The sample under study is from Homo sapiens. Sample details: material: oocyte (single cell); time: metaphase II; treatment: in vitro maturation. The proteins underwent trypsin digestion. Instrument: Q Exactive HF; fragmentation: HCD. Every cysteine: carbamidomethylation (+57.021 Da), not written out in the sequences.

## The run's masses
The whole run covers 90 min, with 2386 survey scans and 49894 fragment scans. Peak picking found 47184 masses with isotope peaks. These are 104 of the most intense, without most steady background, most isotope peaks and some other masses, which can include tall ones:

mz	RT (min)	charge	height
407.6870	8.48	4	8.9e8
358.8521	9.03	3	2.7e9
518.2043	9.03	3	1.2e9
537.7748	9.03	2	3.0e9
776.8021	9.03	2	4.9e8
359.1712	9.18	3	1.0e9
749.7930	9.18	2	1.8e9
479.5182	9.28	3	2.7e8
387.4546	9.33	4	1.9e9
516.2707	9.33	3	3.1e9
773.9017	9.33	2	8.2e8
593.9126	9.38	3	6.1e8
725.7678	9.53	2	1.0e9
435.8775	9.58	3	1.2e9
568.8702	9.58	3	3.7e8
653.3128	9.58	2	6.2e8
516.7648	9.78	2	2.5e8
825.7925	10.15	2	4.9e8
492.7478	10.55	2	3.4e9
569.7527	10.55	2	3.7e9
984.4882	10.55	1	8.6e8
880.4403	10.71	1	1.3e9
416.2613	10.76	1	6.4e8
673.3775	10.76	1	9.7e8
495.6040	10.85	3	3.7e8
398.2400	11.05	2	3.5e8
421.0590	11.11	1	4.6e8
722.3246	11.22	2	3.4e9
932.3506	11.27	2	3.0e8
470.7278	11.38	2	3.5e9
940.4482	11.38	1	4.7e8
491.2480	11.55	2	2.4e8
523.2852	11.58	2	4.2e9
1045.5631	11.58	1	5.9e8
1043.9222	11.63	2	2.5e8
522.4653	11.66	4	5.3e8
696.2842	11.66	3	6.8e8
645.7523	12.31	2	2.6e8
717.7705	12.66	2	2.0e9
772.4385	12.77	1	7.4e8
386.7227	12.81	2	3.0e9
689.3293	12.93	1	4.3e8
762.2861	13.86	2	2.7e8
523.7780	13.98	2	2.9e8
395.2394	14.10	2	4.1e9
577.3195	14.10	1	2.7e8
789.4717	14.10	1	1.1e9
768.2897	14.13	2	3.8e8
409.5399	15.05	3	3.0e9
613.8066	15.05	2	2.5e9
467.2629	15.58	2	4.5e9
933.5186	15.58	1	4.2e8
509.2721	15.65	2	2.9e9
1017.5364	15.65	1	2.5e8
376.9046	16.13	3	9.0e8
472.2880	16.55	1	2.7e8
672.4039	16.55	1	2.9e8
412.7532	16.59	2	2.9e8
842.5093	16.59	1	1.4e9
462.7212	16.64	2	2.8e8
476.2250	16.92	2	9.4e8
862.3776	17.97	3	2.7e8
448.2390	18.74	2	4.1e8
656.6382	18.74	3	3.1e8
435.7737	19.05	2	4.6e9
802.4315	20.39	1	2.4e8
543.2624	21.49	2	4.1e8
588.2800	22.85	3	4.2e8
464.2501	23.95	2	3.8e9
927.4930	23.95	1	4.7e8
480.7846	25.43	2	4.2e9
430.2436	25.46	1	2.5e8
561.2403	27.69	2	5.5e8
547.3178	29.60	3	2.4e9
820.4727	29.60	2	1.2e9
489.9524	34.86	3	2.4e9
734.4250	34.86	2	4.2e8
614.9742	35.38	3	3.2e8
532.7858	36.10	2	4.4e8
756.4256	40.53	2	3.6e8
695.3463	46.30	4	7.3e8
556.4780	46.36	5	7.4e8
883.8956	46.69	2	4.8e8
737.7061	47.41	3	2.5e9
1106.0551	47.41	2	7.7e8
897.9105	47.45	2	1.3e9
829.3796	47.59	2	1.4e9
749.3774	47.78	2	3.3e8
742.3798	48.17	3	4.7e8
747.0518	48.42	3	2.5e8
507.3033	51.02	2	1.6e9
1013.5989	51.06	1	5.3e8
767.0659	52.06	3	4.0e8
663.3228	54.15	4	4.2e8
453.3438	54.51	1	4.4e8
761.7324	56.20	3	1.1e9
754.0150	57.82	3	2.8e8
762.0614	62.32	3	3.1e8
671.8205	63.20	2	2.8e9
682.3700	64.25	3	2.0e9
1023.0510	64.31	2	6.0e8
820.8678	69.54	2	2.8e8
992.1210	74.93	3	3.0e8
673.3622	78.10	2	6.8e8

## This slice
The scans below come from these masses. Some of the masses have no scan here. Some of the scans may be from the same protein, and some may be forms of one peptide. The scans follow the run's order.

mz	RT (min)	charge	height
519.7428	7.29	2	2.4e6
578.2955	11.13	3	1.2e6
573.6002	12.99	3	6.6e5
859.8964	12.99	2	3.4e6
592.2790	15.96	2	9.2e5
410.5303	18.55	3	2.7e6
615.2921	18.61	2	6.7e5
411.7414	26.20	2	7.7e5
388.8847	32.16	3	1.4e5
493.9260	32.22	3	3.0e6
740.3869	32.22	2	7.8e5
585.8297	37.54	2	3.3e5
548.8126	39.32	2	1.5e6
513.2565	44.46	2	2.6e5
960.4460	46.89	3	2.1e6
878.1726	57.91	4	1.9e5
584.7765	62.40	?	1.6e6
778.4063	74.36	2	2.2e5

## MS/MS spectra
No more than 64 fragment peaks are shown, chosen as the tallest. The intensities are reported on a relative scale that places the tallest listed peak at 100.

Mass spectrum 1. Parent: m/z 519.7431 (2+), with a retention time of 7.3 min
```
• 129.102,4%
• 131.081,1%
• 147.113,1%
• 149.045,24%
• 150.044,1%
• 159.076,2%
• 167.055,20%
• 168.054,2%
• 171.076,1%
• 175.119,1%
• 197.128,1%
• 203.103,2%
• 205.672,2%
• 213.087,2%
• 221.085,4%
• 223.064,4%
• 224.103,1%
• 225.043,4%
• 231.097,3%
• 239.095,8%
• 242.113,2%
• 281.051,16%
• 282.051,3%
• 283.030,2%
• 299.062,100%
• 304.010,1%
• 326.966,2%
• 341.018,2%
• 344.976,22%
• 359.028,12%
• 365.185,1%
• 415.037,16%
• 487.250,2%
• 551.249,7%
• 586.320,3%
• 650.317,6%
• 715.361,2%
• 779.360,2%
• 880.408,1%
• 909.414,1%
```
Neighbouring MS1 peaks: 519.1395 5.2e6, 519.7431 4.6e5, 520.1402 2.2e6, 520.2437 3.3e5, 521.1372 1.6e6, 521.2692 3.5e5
Proposed peptides:
1. ASTEVGEM[Oxidation]AK (90%)
From: Adenylate kinase 4, mitochondrial (AK4, P27144)
Fragment matches:
```
• 129.102,4% y1-H2O
• 131.081,1% a2
• 147.113,1% y1
• 149.045,24% n/a
• 150.044,1% n/a
• 159.076,2% b2
• 167.055,20% n/a
• 168.054,2% n/a
• 171.076,1% n/a
• 175.119,1% n/a
• 197.128,1% n/a
• 203.103,2% n/a
• 205.672,2% n/a
• 213.087,2% n/a
• 221.085,4% n/a
• 223.064,4% n/a
• 224.103,1% n/a
• 225.043,4% n/a
• 231.097,3% n/a
• 239.095,8% n/a
• 242.113,2% b3-H2O
• 281.051,16% n/a
• 282.051,3% n/a
• 283.030,2% n/a
• 299.062,100% n/a
• 304.010,1% n/a
• 326.966,2% n/a
• 341.018,2% n/a
• 344.976,22% n/a
• 359.028,12% n/a
• 365.185,1% y3
• 415.037,16% n/a
• 487.250,2% y5-CH4SO
• 551.249,7% y5
• 586.320,3% y6-CH4SO
• 650.317,6% y6
• 715.361,2% y7-CH4SO
• 779.360,2% y7
• 880.408,1% y8
• 909.414,1% n/a
```

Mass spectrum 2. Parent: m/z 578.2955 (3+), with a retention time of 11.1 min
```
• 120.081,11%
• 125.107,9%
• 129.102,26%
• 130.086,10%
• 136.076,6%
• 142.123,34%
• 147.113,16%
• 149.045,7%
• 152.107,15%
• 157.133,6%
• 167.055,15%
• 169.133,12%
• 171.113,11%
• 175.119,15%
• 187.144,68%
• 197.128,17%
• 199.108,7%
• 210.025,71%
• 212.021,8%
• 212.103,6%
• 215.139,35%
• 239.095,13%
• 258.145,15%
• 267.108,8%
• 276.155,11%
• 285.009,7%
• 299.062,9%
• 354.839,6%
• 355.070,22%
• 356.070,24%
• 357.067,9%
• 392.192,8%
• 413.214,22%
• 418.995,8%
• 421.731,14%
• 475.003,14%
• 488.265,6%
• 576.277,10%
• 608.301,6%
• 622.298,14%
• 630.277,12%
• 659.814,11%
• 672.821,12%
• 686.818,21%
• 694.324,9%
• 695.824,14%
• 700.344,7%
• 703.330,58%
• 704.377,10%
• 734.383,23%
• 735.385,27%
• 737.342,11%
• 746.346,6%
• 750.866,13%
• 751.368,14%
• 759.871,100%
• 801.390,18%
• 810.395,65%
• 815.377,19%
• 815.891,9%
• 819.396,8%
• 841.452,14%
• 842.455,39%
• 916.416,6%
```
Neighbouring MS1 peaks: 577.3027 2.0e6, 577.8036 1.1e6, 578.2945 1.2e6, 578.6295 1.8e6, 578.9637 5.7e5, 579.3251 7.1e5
Proposed peptides:
1. LTLSMRPDDKYHEK (99%)
From: Presequence protease, mitochondrial (PITRM1, Q5JRX3)
Fragment matches:
```
• 120.081,11% n/a
• 125.107,9% n/a
• 129.102,26% y1-H2O
• 130.086,10% y1-NH3
• 136.076,6% Y immonium
• 142.123,34% n/a
• 147.113,16% y1
• 149.045,7% n/a
• 152.107,15% n/a
• 157.133,6% n/a
• 167.055,15% n/a
• 169.133,12% n/a
• 171.113,11% n/a
• 175.119,15% n/a
• 187.144,68% a2
• 197.128,17% b2-H2O
• 199.108,7% n/a
• 210.025,71% n/a
• 212.021,8% n/a
• 212.103,6% n/a
• 215.139,35% b2
• 239.095,13% n/a
• 258.145,15% y2-H2O
• 267.108,8% internal HE
• 276.155,11% y2
• 285.009,7% n/a
• 299.062,9% n/a
• 354.839,6% n/a
• 355.070,22% n/a
• 356.070,24% n/a
• 357.067,9% n/a
• 392.192,8% n/a
• 413.214,22% y3
• 418.995,8% n/a
• 421.731,14% n/a
• 475.003,14% n/a
• 488.265,6% internal LSMR
• 576.277,10% y4
• 608.301,6% n/a
• 622.298,14% n/a
• 630.277,12% n/a
• 659.814,11% y10^2
• 672.821,12% n/a
• 686.818,21% n/a
• 694.324,9% y11-H2O^2
• 695.824,14% n/a
• 700.344,7% n/a
• 703.330,58% y11^2
• 704.377,10% y5
• 734.383,23% n/a
• 735.385,27% n/a
• 737.342,11% n/a
• 746.346,6% n/a
• 750.866,13% y12-H2O^2
• 751.368,14% y12-H2O^2+i
• 759.871,100% y12^2
• 801.390,18% y6-H2O
• 810.395,65% y13^2
• 815.377,19% n/a
• 815.891,9% n/a
• 819.396,8% y6
• 841.452,14% n/a
• 842.455,39% n/a
• 916.416,6% y7-H2O
```

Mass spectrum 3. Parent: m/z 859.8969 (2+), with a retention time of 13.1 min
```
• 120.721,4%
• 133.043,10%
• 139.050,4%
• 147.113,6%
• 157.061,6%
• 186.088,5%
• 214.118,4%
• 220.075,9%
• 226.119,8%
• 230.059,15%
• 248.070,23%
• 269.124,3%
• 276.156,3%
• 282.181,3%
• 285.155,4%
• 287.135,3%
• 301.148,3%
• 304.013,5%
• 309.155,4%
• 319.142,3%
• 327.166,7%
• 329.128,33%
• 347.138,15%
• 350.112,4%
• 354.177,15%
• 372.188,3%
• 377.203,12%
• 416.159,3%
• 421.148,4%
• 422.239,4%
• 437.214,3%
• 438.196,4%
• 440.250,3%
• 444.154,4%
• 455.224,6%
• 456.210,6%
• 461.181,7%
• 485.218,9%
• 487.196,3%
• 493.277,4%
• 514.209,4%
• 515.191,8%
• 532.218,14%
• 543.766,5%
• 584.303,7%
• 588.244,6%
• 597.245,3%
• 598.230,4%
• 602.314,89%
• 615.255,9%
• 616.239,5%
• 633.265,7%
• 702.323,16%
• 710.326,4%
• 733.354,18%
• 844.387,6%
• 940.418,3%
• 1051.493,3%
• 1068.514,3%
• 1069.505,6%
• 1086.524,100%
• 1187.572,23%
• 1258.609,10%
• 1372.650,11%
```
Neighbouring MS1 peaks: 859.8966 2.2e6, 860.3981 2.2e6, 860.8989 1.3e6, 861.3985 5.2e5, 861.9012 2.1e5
Proposed peptides:
1. CSVNATPQQMPQTEK (99%)
From: Presequence protease, mitochondrial (PITRM1, Q5JRX3)
Fragment matches:
```
• 120.721,4% n/a
• 133.043,10% a1
• 139.050,4% n/a
• 147.113,6% y1
• 157.061,6% n/a
• 186.088,5% internal NA
• 214.118,4% internal VN
• 220.075,9% a2
• 226.119,8% internal PQ
• 230.059,15% b2-H2O
• 248.070,23% b2
• 269.124,3% internal NAT-H2O
• 276.156,3% y2
• 282.181,3% n/a
• 285.155,4% internal VNA
• 287.135,3% internal NAT
• 301.148,3% internal SVN
• 304.013,5% n/a
• 309.155,4% internal TPQ-H2O
• 319.142,3% a3
• 327.166,7% internal TPQ
• 329.128,33% b3-H2O
• 347.138,15% b3
• 350.112,4% n/a
• 354.177,15% internal PQQ
• 372.188,3% internal SVNA
• 377.203,12% y3
• 416.159,3% n/a
• 421.148,4% n/a
• 422.239,4% n/a
• 437.214,3% n/a
• 438.196,4% n/a
• 440.250,3% n/a
• 444.154,4% b4-NH3
• 455.224,6% internal TPQQ
• 456.210,6% internal PQTE
• 461.181,7% b4
• 485.218,9% internal PQQM
• 487.196,3% n/a
• 493.277,4% n/a
• 514.209,4% b5-H2O
• 515.191,8% b5-NH3
• 532.218,14% b5
• 543.766,5% y9^2
• 584.303,7% y5-H2O
• 588.244,6% n/a
• 597.245,3% n/a
• 598.230,4% n/a
• 602.314,89% y5
• 615.255,9% b6-H2O
• 616.239,5% b6-NH3
• 633.265,7% b6
• 702.323,16% n/a
• 710.326,4% internal PQQMPQ
• 733.354,18% y6
• 844.387,6% y7-NH3
• 940.418,3% n/a
• 1051.493,3% n/a
• 1068.514,3% y9-H2O
• 1069.505,6% y9-NH3
• 1086.524,100% y9
• 1187.572,23% y10
• 1258.609,10% y11
• 1372.650,11% y12
```

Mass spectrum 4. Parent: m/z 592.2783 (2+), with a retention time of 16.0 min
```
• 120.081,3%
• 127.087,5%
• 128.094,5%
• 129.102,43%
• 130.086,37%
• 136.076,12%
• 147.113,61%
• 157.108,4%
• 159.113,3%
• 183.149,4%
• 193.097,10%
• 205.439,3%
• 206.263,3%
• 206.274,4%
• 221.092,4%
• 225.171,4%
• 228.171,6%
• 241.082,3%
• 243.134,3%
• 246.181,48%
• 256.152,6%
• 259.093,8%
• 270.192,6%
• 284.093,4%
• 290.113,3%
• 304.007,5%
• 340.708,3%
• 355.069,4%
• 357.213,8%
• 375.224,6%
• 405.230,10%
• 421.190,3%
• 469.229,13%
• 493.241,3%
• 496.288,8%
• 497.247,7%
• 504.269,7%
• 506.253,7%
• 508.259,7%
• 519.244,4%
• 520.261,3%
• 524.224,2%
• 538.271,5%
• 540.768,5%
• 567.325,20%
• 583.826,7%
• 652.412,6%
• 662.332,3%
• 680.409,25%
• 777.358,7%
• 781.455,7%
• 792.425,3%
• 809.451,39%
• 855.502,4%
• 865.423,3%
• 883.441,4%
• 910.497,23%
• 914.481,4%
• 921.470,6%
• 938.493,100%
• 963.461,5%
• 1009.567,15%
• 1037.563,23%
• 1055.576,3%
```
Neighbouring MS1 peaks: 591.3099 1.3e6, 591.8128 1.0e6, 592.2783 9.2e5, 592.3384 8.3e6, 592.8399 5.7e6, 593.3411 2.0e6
Proposed peptides:
1. GYSVDVDTEAK (90%)
From: Serine/threonine-protein kinase 31 (STK31, Q9BXU1)
Fragment matches:
```
• 120.081,3% n/a
• 127.087,5% n/a
• 128.094,5% n/a
• 129.102,43% y1-H2O
• 130.086,37% y1-NH3
• 136.076,12% Y immonium
• 147.113,61% y1
• 157.108,4% n/a
• 159.113,3% n/a
• 183.149,4% n/a
• 193.097,10% a2
• 205.439,3% n/a
• 206.263,3% n/a
• 206.274,4% n/a
• 221.092,4% b2
• 225.171,4% n/a
• 228.171,6% n/a
• 241.082,3% n/a
• 243.134,3% n/a
• 246.181,48% n/a
• 256.152,6% n/a
• 259.093,8% n/a
• 270.192,6% n/a
• 284.093,4% n/a
• 290.113,3% b3-H2O
• 304.007,5% n/a
• 340.708,3% n/a
• 355.069,4% n/a
• 357.213,8% n/a
• 375.224,6% n/a
• 405.230,10% n/a
• 421.190,3% n/a
• 469.229,13% n/a
• 493.241,3% n/a
• 496.288,8% n/a
• 497.247,7% n/a
• 504.269,7% n/a
• 506.253,7% n/a
• 508.259,7% n/a
• 519.244,4% n/a
• 520.261,3% n/a
• 524.224,2% n/a
• 538.271,5% n/a
• 540.768,5% n/a
• 567.325,20% n/a
• 583.826,7% n/a
• 652.412,6% n/a
• 662.332,3% y6
• 680.409,25% n/a
• 777.358,7% y7
• 781.455,7% n/a
• 792.425,3% n/a
• 809.451,39% n/a
• 855.502,4% n/a
• 865.423,3% n/a
• 883.441,4% n/a
• 910.497,23% n/a
• 914.481,4% n/a
• 921.470,6% n/a
• 938.493,100% n/a
• 963.461,5% y9
• 1009.567,15% n/a
• 1037.563,23% n/a
• 1055.576,3% n/a
```
Likely interfering peptide: RLPEAIEEVK, charge 2, m/z 592.34; its peaks: y2 246.181, b2 270.192, y3 375.224, b4 496.288, y4 504.269, b5 567.325, b6 680.409, b7 809.451, y8 914.481, b8 938.493, b9 1037.563

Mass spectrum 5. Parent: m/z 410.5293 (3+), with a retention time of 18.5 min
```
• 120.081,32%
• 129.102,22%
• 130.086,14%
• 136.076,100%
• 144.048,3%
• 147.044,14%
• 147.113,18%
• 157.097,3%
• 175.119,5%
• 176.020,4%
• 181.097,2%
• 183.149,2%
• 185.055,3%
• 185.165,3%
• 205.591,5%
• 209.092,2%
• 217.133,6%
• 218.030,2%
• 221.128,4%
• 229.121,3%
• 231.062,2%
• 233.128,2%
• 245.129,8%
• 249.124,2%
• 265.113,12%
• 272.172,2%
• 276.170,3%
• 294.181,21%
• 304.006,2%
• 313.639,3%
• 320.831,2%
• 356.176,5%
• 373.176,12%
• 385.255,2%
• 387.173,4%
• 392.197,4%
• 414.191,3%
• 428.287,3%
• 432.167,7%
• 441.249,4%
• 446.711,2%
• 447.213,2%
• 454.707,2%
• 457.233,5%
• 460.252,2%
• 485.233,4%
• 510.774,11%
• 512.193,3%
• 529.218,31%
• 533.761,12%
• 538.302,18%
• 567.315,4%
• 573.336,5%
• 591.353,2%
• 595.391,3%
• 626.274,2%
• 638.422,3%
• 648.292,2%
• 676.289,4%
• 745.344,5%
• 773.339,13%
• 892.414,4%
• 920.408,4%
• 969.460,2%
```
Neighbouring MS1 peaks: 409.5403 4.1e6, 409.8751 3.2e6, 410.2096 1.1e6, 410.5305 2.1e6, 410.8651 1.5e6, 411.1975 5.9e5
Proposed peptides:
1. YPCRDPFFK (90%)
From: Presequence protease, mitochondrial (PITRM1, Q5JRX3)
Fragment matches:
```
• 120.081,32% F immonium
• 129.102,22% y1-H2O
• 130.086,14% y1-NH3
• 136.076,100% Y immonium
• 144.048,3% n/a
• 147.044,14% n/a
• 147.113,18% y1
• 157.097,3% n/a
• 175.119,5% n/a
• 176.020,4% n/a
• 181.097,2% n/a
• 183.149,2% n/a
• 185.055,3% n/a
• 185.165,3% n/a
• 205.591,5% n/a
• 209.092,2% n/a
• 217.133,6% internal PF-CO
• 218.030,2% n/a
• 221.128,4% y3^2
• 229.121,3% n/a
• 231.062,2% n/a
• 233.128,2% a2
• 245.129,8% internal PF
• 249.124,2% n/a
• 265.113,12% n/a
• 272.172,2% n/a
• 276.170,3% y2-H2O
• 294.181,21% y2
• 304.006,2% n/a
• 313.639,3% n/a
• 320.831,2% n/a
• 356.176,5% y8^3
• 373.176,12% n/a
• 385.255,2% n/a
• 387.173,4% n/a
• 392.197,4% internal PFF
• 414.191,3% internal PCR
• 428.287,3% n/a
• 432.167,7% internal CRD
• 441.249,4% y3
• 446.711,2% n/a
• 447.213,2% n/a
• 454.707,2% n/a
• 457.233,5% n/a
• 460.252,2% n/a
• 485.233,4% y7^2
• 510.774,11% n/a
• 512.193,3% n/a
• 529.218,31% internal PCRD
• 533.761,12% y8^2
• 538.302,18% y4
• 567.315,4% n/a
• 573.336,5% n/a
• 591.353,2% n/a
• 595.391,3% n/a
• 626.274,2% internal PCRDP
• 638.422,3% n/a
• 648.292,2% n/a
• 676.289,4% n/a
• 745.344,5% n/a
• 773.339,13% internal PCRDPF
• 892.414,4% n/a
• 920.408,4% n/a
• 969.460,2% y7
```

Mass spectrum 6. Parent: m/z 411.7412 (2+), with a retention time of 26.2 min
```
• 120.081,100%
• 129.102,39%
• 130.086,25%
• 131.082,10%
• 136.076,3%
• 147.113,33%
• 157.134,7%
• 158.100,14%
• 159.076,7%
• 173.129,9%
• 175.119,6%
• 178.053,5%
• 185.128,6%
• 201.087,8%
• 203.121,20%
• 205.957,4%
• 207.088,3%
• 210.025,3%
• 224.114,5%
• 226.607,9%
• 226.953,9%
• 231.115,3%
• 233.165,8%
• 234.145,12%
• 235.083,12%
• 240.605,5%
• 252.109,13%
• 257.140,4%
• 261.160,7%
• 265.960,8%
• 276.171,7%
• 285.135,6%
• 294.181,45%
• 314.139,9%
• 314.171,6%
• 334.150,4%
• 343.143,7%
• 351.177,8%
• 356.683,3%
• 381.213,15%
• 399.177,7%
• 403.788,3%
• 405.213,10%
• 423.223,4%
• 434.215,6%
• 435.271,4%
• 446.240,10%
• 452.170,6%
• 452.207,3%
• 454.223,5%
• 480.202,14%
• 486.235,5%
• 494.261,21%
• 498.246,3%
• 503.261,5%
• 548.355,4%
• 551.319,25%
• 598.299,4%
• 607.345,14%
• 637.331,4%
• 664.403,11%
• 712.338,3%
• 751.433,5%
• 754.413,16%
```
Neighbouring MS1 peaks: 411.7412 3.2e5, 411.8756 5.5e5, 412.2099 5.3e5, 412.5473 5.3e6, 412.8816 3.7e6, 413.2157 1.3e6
Proposed peptides:
1. ASLGIFSK (99%)
From: Ovochymase-1 (OVCH1, Q7RTY7)
Fragment matches:
```
• 120.081,100% F immonium
• 129.102,39% y1-H2O
• 130.086,25% y1-NH3
• 131.082,10% a2
• 136.076,3% n/a
• 147.113,33% y1
• 157.134,7% n/a
• 158.100,14% n/a
• 159.076,7% b2
• 173.129,9% n/a
• 175.119,6% n/a
• 178.053,5% n/a
• 185.128,6% n/a
• 201.087,8% n/a
• 203.121,20% n/a
• 205.957,4% n/a
• 207.088,3% n/a
• 210.025,3% n/a
• 224.114,5% n/a
• 226.607,9% n/a
• 226.953,9% n/a
• 231.115,3% n/a
• 233.165,8% n/a
• 234.145,12% y2
• 235.083,12% n/a
• 240.605,5% n/a
• 252.109,13% n/a
• 257.140,4% n/a
• 261.160,7% n/a
• 265.960,8% n/a
• 276.171,7% n/a
• 285.135,6% n/a
• 294.181,45% n/a
• 314.139,9% n/a
• 314.171,6% n/a
• 334.150,4% n/a
• 343.143,7% n/a
• 351.177,8% n/a
• 356.683,3% n/a
• 381.213,15% y3
• 399.177,7% n/a
• 403.788,3% n/a
• 405.213,10% internal GIFS
• 423.223,4% n/a
• 434.215,6% n/a
• 435.271,4% n/a
• 446.240,10% n/a
• 452.170,6% n/a
• 452.207,3% n/a
• 454.223,5% n/a
• 480.202,14% n/a
• 486.235,5% n/a
• 494.261,21% n/a
• 498.246,3% n/a
• 503.261,5% n/a
• 548.355,4% n/a
• 551.319,25% y5
• 598.299,4% n/a
• 607.345,14% n/a
• 637.331,4% n/a
• 664.403,11% y6
• 712.338,3% n/a
• 751.433,5% y7
• 754.413,16% n/a
```
Likely interfering peptide: MVNHFIAEFK, charge 3, m/z 412.55; its peaks: b2 231.115, y2 294.181, y3 423.223, y4 494.261, y5 607.345, y6 754.413

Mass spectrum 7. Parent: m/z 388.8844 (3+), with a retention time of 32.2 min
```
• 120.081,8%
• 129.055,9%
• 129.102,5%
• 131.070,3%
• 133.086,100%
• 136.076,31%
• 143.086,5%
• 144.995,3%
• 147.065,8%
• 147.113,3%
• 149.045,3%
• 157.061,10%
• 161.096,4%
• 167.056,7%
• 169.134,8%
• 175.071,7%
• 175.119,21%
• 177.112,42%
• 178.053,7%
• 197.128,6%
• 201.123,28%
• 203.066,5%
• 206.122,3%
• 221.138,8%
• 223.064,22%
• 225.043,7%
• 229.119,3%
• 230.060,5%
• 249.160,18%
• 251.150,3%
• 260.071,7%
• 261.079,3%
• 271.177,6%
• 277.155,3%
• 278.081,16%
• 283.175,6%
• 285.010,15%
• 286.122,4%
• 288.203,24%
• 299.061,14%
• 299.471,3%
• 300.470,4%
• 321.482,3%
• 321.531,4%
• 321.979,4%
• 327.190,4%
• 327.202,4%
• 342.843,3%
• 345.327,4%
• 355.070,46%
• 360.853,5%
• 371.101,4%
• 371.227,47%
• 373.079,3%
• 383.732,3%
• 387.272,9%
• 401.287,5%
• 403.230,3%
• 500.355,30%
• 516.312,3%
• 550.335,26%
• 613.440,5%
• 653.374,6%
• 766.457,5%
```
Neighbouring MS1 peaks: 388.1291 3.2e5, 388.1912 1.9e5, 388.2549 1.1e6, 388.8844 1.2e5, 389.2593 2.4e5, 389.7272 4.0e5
Proposed peptides:
1. SDPVLHIDLR (90%)
From: Phosphopantothenoylcysteine decarboxylase (PPCDC, Q96CD2)
Fragment matches:
```
• 120.081,8% n/a
• 129.055,9% n/a
• 129.102,5% n/a
• 131.070,3% n/a
• 133.086,100% n/a
• 136.076,31% n/a
• 143.086,5% n/a
• 144.995,3% n/a
• 147.065,8% n/a
• 147.113,3% n/a
• 149.045,3% n/a
• 157.061,10% n/a
• 161.096,4% n/a
• 167.056,7% n/a
• 169.134,8% n/a
• 175.071,7% a2
• 175.119,21% y1
• 177.112,42% n/a
• 178.053,7% n/a
• 197.128,6% n/a
• 201.123,28% n/a
• 203.066,5% b2
• 206.122,3% n/a
• 221.138,8% n/a
• 223.064,22% n/a
• 225.043,7% n/a
• 229.119,3% n/a
• 230.060,5% n/a
• 249.160,18% n/a
• 251.150,3% n/a
• 260.071,7% n/a
• 261.079,3% n/a
• 271.177,6% y2-NH3
• 277.155,3% n/a
• 278.081,16% n/a
• 283.175,6% n/a
• 285.010,15% n/a
• 286.122,4% n/a
• 288.203,24% y2
• 299.061,14% n/a
• 299.471,3% n/a
• 300.470,4% n/a
• 321.482,3% n/a
• 321.531,4% y8^3
• 321.979,4% n/a
• 327.190,4% y5^2
• 327.202,4% n/a
• 342.843,3% n/a
• 345.327,4% n/a
• 355.070,46% n/a
• 360.853,5% n/a
• 371.101,4% n/a
• 371.227,47% n/a
• 373.079,3% n/a
• 383.732,3% y6^2
• 387.272,9% n/a
• 401.287,5% n/a
• 403.230,3% y3
• 500.355,30% n/a
• 516.312,3% y4
• 550.335,26% n/a
• 613.440,5% n/a
• 653.374,6% y5
• 766.457,5% y6
```

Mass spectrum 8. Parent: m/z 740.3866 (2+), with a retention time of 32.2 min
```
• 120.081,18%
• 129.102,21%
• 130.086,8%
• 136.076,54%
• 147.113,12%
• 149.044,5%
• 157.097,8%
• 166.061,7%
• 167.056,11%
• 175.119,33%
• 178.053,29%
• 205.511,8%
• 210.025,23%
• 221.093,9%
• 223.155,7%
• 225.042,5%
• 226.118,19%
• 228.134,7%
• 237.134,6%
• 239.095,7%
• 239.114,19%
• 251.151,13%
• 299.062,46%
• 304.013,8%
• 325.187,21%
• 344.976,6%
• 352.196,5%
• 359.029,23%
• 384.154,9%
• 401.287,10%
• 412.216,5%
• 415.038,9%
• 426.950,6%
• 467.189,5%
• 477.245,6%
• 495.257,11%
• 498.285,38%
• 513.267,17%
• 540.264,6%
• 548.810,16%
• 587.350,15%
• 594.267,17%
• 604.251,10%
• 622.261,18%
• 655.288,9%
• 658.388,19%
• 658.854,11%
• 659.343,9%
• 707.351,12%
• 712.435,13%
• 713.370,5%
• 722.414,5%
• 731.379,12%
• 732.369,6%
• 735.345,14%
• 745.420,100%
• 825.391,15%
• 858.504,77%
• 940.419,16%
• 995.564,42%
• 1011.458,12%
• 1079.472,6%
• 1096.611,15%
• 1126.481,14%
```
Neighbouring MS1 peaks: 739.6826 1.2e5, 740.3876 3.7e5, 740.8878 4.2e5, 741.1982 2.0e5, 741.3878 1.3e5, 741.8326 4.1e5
Proposed peptides:
1. YGYTHLSAGELLR (99%)
From: UMP-CMP kinase (CMPK1, P30085)
Fragment matches:
```
• 120.081,18% n/a
• 129.102,21% n/a
• 130.086,8% n/a
• 136.076,54% Y immonium
• 147.113,12% n/a
• 149.044,5% n/a
• 157.097,8% n/a
• 166.061,7% n/a
• 167.056,11% n/a
• 175.119,33% y1
• 178.053,29% n/a
• 205.511,8% n/a
• 210.025,23% n/a
• 221.093,9% b2
• 223.155,7% internal HL-CO
• 225.042,5% n/a
• 226.118,19% n/a
• 228.134,7% n/a
• 237.134,6% n/a
• 239.095,7% n/a
• 239.114,19% internal TH
• 251.151,13% internal HL
• 299.062,46% n/a
• 304.013,8% n/a
• 325.187,21% n/a
• 344.976,6% n/a
• 352.196,5% internal THL
• 359.029,23% n/a
• 384.154,9% b3
• 401.287,10% y3
• 412.216,5% n/a
• 415.038,9% n/a
• 426.950,6% n/a
• 467.189,5% b4-H2O
• 477.245,6% n/a
• 495.257,11% n/a
• 498.285,38% y9^2
• 513.267,17% n/a
• 540.264,6% n/a
• 548.810,16% y10^2
• 587.350,15% y5
• 594.267,17% a5
• 604.251,10% b5-H2O
• 622.261,18% b5
• 655.288,9% n/a
• 658.388,19% y6
• 658.854,11% y12^2
• 659.343,9% n/a
• 707.351,12% a6
• 712.435,13% n/a
• 713.370,5% n/a
• 722.414,5% n/a
• 731.379,12% parent-H2O^2
• 732.369,6% n/a
• 735.345,14% b6
• 745.420,100% y7
• 825.391,15% n/a
• 858.504,77% y8
• 940.419,16% n/a
• 995.564,42% y9
• 1011.458,12% n/a
• 1079.472,6% b10
• 1096.611,15% y10
• 1126.481,14% n/a
```

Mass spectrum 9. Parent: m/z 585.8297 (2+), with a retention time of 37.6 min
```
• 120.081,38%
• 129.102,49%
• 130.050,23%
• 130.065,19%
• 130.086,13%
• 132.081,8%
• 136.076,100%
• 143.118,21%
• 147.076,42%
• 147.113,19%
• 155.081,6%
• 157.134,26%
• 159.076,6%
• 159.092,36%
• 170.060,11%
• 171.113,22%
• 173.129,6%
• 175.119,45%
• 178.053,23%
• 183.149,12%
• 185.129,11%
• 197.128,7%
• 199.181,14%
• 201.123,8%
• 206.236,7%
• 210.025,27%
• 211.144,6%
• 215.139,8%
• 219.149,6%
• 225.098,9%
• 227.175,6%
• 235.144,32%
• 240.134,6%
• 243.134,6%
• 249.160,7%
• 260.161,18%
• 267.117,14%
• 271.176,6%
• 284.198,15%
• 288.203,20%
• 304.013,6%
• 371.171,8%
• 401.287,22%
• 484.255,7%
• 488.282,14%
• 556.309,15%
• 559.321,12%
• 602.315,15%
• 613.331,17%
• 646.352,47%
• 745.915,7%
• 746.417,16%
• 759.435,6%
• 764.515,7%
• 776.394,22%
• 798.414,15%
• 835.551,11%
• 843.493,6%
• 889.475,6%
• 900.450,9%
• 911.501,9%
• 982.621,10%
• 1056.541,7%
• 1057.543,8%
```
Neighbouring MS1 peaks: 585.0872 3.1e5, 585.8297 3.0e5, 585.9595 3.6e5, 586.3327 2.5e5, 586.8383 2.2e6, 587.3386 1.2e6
Proposed peptides:
1. IAKDPSWIIQ (99%)
From: Presequence protease, mitochondrial (PITRM1, Q5JRX3)
Fragment matches:
```
• 120.081,38% n/a
• 129.102,49% n/a
• 130.050,23% y1-NH3
• 130.065,19% n/a
• 130.086,13% n/a
• 132.081,8% n/a
• 136.076,100% n/a
• 143.118,21% n/a
• 147.076,42% y1
• 147.113,19% n/a
• 155.081,6% n/a
• 157.134,26% a2
• 159.076,6% n/a
• 159.092,36% W immonium
• 170.060,11% n/a
• 171.113,22% n/a
• 173.129,6% n/a
• 175.119,45% n/a
• 178.053,23% n/a
• 183.149,12% n/a
• 185.129,11% b2
• 197.128,7% n/a
• 199.181,14% n/a
• 201.123,8% n/a
• 206.236,7% n/a
• 210.025,27% n/a
• 211.144,6% n/a
• 215.139,8% n/a
• 219.149,6% n/a
• 225.098,9% n/a
• 227.175,6% n/a
• 235.144,32% n/a
• 240.134,6% n/a
• 243.134,6% y2-NH3
• 249.160,7% n/a
• 260.161,18% y2
• 267.117,14% n/a
• 271.176,6% n/a
• 284.198,15% n/a
• 288.203,20% n/a
• 304.013,6% n/a
• 371.171,8% internal PSW
• 401.287,22% n/a
• 484.255,7% internal PSWI
• 488.282,14% n/a
• 556.309,15% n/a
• 559.321,12% y4
• 602.315,15% n/a
• 613.331,17% n/a
• 646.352,47% y5
• 745.915,7% n/a
• 746.417,16% n/a
• 759.435,6% n/a
• 764.515,7% n/a
• 776.394,22% n/a
• 798.414,15% b7
• 835.551,11% n/a
• 843.493,6% n/a
• 889.475,6% n/a
• 900.450,9% n/a
• 911.501,9% b8
• 982.621,10% n/a
• 1056.541,7% n/a
• 1057.543,8% n/a
```
Likely interfering peptide: YVGGQEHFAHLLILR, charge 3, m/z 584.99; its peaks: y1 175.119, y2 288.203, y3 401.287, y6 764.515, y7 835.551, y8 982.621

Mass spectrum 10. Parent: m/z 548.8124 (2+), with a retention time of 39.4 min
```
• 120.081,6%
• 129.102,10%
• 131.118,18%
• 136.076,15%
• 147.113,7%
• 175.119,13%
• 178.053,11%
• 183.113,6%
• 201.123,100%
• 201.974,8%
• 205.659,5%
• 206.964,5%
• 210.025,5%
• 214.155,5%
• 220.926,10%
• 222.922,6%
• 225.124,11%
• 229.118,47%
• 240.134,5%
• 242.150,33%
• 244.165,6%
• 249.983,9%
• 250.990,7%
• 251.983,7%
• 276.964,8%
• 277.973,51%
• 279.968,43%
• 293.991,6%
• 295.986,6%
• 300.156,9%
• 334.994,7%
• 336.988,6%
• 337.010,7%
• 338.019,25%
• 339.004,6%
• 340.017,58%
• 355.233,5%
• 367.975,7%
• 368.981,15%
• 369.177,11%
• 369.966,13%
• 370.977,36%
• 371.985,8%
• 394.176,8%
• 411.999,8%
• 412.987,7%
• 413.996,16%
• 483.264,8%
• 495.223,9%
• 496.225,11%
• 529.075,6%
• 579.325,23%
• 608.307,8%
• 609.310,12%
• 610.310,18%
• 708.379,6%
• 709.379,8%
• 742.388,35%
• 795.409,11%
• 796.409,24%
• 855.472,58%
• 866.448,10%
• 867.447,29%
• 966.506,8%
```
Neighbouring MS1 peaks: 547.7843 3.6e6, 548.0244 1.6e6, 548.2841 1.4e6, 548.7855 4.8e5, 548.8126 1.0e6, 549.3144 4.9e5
Proposed peptides:
1. IQLYGAYLR (98%)
From: Seipin (BSCL2, Q96G97)
Fragment matches:
```
• 120.081,6% n/a
• 129.102,10% n/a
• 131.118,18% n/a
• 136.076,15% Y immonium
• 147.113,7% n/a
• 175.119,13% y1
• 178.053,11% n/a
• 183.113,6% n/a
• 201.123,100% n/a
• 201.974,8% n/a
• 205.659,5% n/a
• 206.964,5% n/a
• 210.025,5% n/a
• 214.155,5% a2
• 220.926,10% n/a
• 222.922,6% n/a
• 225.124,11% b2-NH3
• 229.118,47% n/a
• 240.134,5% n/a
• 242.150,33% b2
• 244.165,6% n/a
• 249.983,9% n/a
• 250.990,7% n/a
• 251.983,7% n/a
• 276.964,8% n/a
• 277.973,51% n/a
• 279.968,43% n/a
• 293.991,6% n/a
• 295.986,6% n/a
• 300.156,9% n/a
• 334.994,7% n/a
• 336.988,6% n/a
• 337.010,7% n/a
• 338.019,25% n/a
• 339.004,6% n/a
• 340.017,58% n/a
• 355.233,5% b3
• 367.975,7% n/a
• 368.981,15% n/a
• 369.177,11% n/a
• 369.966,13% n/a
• 370.977,36% n/a
• 371.985,8% n/a
• 394.176,8% n/a
• 411.999,8% n/a
• 412.987,7% n/a
• 413.996,16% n/a
• 483.264,8% n/a
• 495.223,9% n/a
• 496.225,11% n/a
• 529.075,6% n/a
• 579.325,23% y5
• 608.307,8% n/a
• 609.310,12% n/a
• 610.310,18% n/a
• 708.379,6% n/a
• 709.379,8% n/a
• 742.388,35% y6
• 795.409,11% n/a
• 796.409,24% n/a
• 855.472,58% y7
• 866.448,10% n/a
• 867.447,29% n/a
• 966.506,8% y8-NH3
```
Likely interfering peptide: DLASVLTCSK, charge 2, m/z 547.28; its peaks: y1 147.113, b2 229.118, b3 300.156, y3 394.176, y4 495.223, y5 608.307

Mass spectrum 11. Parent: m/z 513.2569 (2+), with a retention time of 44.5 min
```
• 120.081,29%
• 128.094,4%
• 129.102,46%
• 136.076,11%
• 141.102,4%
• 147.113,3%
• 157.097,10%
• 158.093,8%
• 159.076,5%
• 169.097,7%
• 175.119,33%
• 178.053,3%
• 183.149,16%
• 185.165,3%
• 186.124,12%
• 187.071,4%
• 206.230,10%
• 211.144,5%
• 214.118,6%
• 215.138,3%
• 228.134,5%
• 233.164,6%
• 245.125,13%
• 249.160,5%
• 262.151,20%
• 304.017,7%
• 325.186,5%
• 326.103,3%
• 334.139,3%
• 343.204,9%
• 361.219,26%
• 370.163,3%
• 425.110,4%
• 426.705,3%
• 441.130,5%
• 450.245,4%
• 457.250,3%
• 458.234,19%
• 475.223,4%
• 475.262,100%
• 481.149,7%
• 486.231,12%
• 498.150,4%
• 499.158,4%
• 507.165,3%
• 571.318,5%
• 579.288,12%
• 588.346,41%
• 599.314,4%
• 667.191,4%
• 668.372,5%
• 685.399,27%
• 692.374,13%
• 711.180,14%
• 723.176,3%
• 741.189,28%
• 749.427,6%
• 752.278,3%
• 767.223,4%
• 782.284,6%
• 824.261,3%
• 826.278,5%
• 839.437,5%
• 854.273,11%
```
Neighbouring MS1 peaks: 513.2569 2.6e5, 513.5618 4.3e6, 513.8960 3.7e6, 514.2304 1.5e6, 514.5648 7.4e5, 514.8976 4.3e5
Proposed peptides:
1. DAFLEQFR (98%)
From: Tubulin gamma-2 chain (TUBG2, Q9NRH3)
Fragment matches:
```
• 120.081,29% F immonium
• 128.094,4% n/a
• 129.102,46% n/a
• 136.076,11% n/a
• 141.102,4% n/a
• 147.113,3% n/a
• 157.097,10% n/a
• 158.093,8% y1-NH3
• 159.076,5% a2
• 169.097,7% n/a
• 175.119,33% y1
• 178.053,3% n/a
• 183.149,16% n/a
• 185.165,3% n/a
• 186.124,12% n/a
• 187.071,4% b2
• 206.230,10% n/a
• 211.144,5% n/a
• 214.118,6% n/a
• 215.138,3% n/a
• 228.134,5% n/a
• 233.164,6% n/a
• 245.125,13% n/a
• 249.160,5% n/a
• 262.151,20% n/a
• 304.017,7% n/a
• 325.186,5% n/a
• 326.103,3% n/a
• 334.139,3% b3
• 343.204,9% n/a
• 361.219,26% n/a
• 370.163,3% n/a
• 425.110,4% n/a
• 426.705,3% n/a
• 441.130,5% n/a
• 450.245,4% y3
• 457.250,3% n/a
• 458.234,19% n/a
• 475.223,4% n/a
• 475.262,100% n/a
• 481.149,7% n/a
• 486.231,12% n/a
• 498.150,4% n/a
• 499.158,4% n/a
• 507.165,3% n/a
• 571.318,5% n/a
• 579.288,12% y4
• 588.346,41% n/a
• 599.314,4% n/a
• 667.191,4% n/a
• 668.372,5% n/a
• 685.399,27% n/a
• 692.374,13% y5
• 711.180,14% n/a
• 723.176,3% n/a
• 741.189,28% n/a
• 749.427,6% n/a
• 752.278,3% n/a
• 767.223,4% n/a
• 782.284,6% n/a
• 824.261,3% n/a
• 826.278,5% n/a
• 839.437,5% y6
• 854.273,11% n/a
```

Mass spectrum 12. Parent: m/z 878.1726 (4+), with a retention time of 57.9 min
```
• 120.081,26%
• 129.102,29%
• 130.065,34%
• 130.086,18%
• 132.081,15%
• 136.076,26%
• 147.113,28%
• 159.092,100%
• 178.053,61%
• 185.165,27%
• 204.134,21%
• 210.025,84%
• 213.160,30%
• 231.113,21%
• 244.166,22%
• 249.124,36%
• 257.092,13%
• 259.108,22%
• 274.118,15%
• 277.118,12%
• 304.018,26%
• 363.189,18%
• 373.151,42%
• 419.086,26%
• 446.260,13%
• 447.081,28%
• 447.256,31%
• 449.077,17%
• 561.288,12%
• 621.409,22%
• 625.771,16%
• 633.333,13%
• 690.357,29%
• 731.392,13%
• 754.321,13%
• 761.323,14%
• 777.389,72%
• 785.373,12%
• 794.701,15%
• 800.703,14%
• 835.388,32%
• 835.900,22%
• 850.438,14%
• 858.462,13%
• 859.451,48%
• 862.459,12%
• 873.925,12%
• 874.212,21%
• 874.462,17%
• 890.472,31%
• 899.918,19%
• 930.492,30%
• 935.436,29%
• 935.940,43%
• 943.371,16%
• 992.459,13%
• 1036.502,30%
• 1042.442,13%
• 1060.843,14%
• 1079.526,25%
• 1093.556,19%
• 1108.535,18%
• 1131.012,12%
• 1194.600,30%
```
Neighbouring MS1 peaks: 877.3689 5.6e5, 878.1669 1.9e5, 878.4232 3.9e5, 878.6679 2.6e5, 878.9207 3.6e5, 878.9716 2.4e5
Proposed peptides:
1. WSGPLSLQEVDEQPQHPLHVTYAGAAVDELGK, carrying a calcium ion in place of two protons (+37.947 Da) at an undetermined site (40%)
2. something else (60%)
From: Phosphatidylethanolamine-binding protein 1 (PEBP1, P30086), if the peptide is right
Fragment matches:
```
• 120.081,26% n/a
• 129.102,29% y1-H2O
• 130.065,34% n/a
• 130.086,18% y1-NH3
• 132.081,15% n/a
• 136.076,26% Y immonium
• 147.113,28% y1
• 159.092,100% W immonium
• 178.053,61% n/a
• 185.165,27% n/a
• 204.134,21% y2
• 210.025,84% n/a
• 213.160,30% n/a
• 231.113,21% n/a
• 244.166,22% n/a
• 249.124,36% n/a
• 257.092,13% n/a
• 259.108,22% n/a
• 274.118,15% b2
• 277.118,12% n/a
• 304.018,26% n/a
• 363.189,18% n/a
• 373.151,42% n/a
• 419.086,26% n/a
• 446.260,13% y4
• 447.081,28% n/a
• 447.256,31% n/a
• 449.077,17% n/a
• 561.288,12% y5
• 621.409,22% n/a
• 625.771,16% n/a
• 633.333,13% n/a
• 690.357,29% n/a
• 731.392,13% y7
• 754.321,13% n/a
• 761.323,14% n/a
• 777.389,72% n/a
• 785.373,12% n/a
• 794.701,15% n/a
• 800.703,14% n/a
• 835.388,32% n/a
• 835.900,22% n/a
• 850.438,14% n/a
• 858.462,13% n/a
• 859.451,48% y9
• 862.459,12% n/a
• 873.925,12% parent-NH3^4
• 874.212,21% n/a
• 874.462,17% n/a
• 890.472,31% n/a
• 899.918,19% n/a
• 930.492,30% y10
• 935.436,29% n/a
• 935.940,43% n/a
• 943.371,16% n/a
• 992.459,13% n/a
• 1036.502,30% n/a
• 1042.442,13% n/a
• 1060.843,14% n/a
• 1079.526,25% y30^3
• 1093.556,19% y11
• 1108.535,18% y31^3
• 1131.012,12% n/a
• 1194.600,30% y12
```

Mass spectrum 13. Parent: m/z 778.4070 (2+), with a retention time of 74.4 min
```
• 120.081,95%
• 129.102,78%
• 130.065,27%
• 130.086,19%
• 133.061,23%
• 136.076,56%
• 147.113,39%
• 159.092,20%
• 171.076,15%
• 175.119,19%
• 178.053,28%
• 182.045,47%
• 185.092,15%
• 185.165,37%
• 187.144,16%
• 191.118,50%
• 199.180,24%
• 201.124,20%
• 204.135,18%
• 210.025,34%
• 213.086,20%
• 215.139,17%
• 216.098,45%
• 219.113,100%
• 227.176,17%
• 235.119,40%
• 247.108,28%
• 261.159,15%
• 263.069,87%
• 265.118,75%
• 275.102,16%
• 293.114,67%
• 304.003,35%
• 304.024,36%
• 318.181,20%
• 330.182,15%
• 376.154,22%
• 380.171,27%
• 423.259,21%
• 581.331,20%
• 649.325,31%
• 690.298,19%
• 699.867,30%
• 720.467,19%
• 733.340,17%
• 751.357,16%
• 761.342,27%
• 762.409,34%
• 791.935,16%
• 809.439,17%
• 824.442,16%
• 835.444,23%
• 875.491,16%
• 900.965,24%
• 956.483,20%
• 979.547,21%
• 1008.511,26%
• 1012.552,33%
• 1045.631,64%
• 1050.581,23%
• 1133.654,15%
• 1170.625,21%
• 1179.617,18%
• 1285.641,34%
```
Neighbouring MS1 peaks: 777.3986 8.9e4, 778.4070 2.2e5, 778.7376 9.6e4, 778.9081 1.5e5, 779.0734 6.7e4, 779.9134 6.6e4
Proposed peptides:
1. EYMSPDIALLYLK (90%)
From: Ovochymase-1 (OVCH1, Q7RTY7)
Fragment matches:
```
• 120.081,95% n/a
• 129.102,78% y1-H2O
• 130.065,27% n/a
• 130.086,19% y1-NH3
• 133.061,23% n/a
• 136.076,56% Y immonium
• 147.113,39% y1
• 159.092,20% n/a
• 171.076,15% n/a
• 175.119,19% n/a
• 178.053,28% n/a
• 182.045,47% n/a
• 185.092,15% n/a
• 185.165,37% n/a
• 187.144,16% n/a
• 191.118,50% n/a
• 199.180,24% n/a
• 201.124,20% n/a
• 204.135,18% n/a
• 210.025,34% n/a
• 213.086,20% n/a
• 215.139,17% n/a
• 216.098,45% n/a
• 219.113,100% n/a
• 227.176,17% n/a
• 235.119,40% n/a
• 247.108,28% n/a
• 261.159,15% n/a
• 263.069,87% n/a
• 265.118,75% a2
• 275.102,16% b2-H2O
• 293.114,67% b2
• 304.003,35% n/a
• 304.024,36% n/a
• 318.181,20% n/a
• 330.182,15% n/a
• 376.154,22% n/a
• 380.171,27% n/a
• 423.259,21% y3
• 581.331,20% n/a
• 649.325,31% n/a
• 690.298,19% n/a
• 699.867,30% n/a
• 720.467,19% y6
• 733.340,17% n/a
• 751.357,16% n/a
• 761.342,27% n/a
• 762.409,34% n/a
• 791.935,16% n/a
• 809.439,17% n/a
• 824.442,16% n/a
• 835.444,23% n/a
• 875.491,16% n/a
• 900.965,24% n/a
• 956.483,20% n/a
• 979.547,21% n/a
• 1008.511,26% n/a
• 1012.552,33% n/a
• 1045.631,64% y9
• 1050.581,23% n/a
• 1133.654,15% n/a
• 1170.625,21% n/a
• 1179.617,18% n/a
• 1285.641,34% n/a
```

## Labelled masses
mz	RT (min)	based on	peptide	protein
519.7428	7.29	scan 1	ASTEVGEM[Oxidation]AK	AK4
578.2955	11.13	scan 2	LTLSMRPDDKYHEK	PITRM1
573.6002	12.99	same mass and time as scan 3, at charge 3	CSVNATPQQMPQTEK	PITRM1
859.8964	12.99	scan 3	CSVNATPQQMPQTEK	PITRM1
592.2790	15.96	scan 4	GYSVDVDTEAK	STK31
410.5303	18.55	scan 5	YPCRDPFFK	PITRM1
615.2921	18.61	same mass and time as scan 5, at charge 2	YPCRDPFFK	PITRM1
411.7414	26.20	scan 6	ASLGIFSK	OVCH1
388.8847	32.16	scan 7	SDPVLHIDLR	PPCDC
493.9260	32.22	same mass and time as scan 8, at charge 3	YGYTHLSAGELLR	CMPK1
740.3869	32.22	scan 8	YGYTHLSAGELLR	CMPK1
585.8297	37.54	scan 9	IAKDPSWIIQ	PITRM1
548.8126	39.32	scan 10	IQLYGAYLR	BSCL2
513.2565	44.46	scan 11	DAFLEQFR	TUBG2
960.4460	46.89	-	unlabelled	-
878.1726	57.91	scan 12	WSGPLSLQEVDEQPQHPLHVTYAGAAVDELGK, carrying a calcium ion in place of two protons (+37.947 Da) at an undetermined site (only a guess)	PEBP1, if the peptide is right
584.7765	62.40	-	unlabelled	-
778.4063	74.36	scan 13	EYMSPDIALLYLK	OVCH1

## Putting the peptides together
- Scans 2, 3, 5 and 9: 4 peptides of Presequence protease, mitochondrial (PITRM1, Q5JRX3). These scans cover residues 117-125, 500-513, 780-794 and 1028-1037 of its 1037 residues.
- Scans 6 and 13: 2 peptides of Ovochymase-1 (OVCH1, Q7RTY7). These scans cover residues 134-146 and 276-283 of its 1134 residues.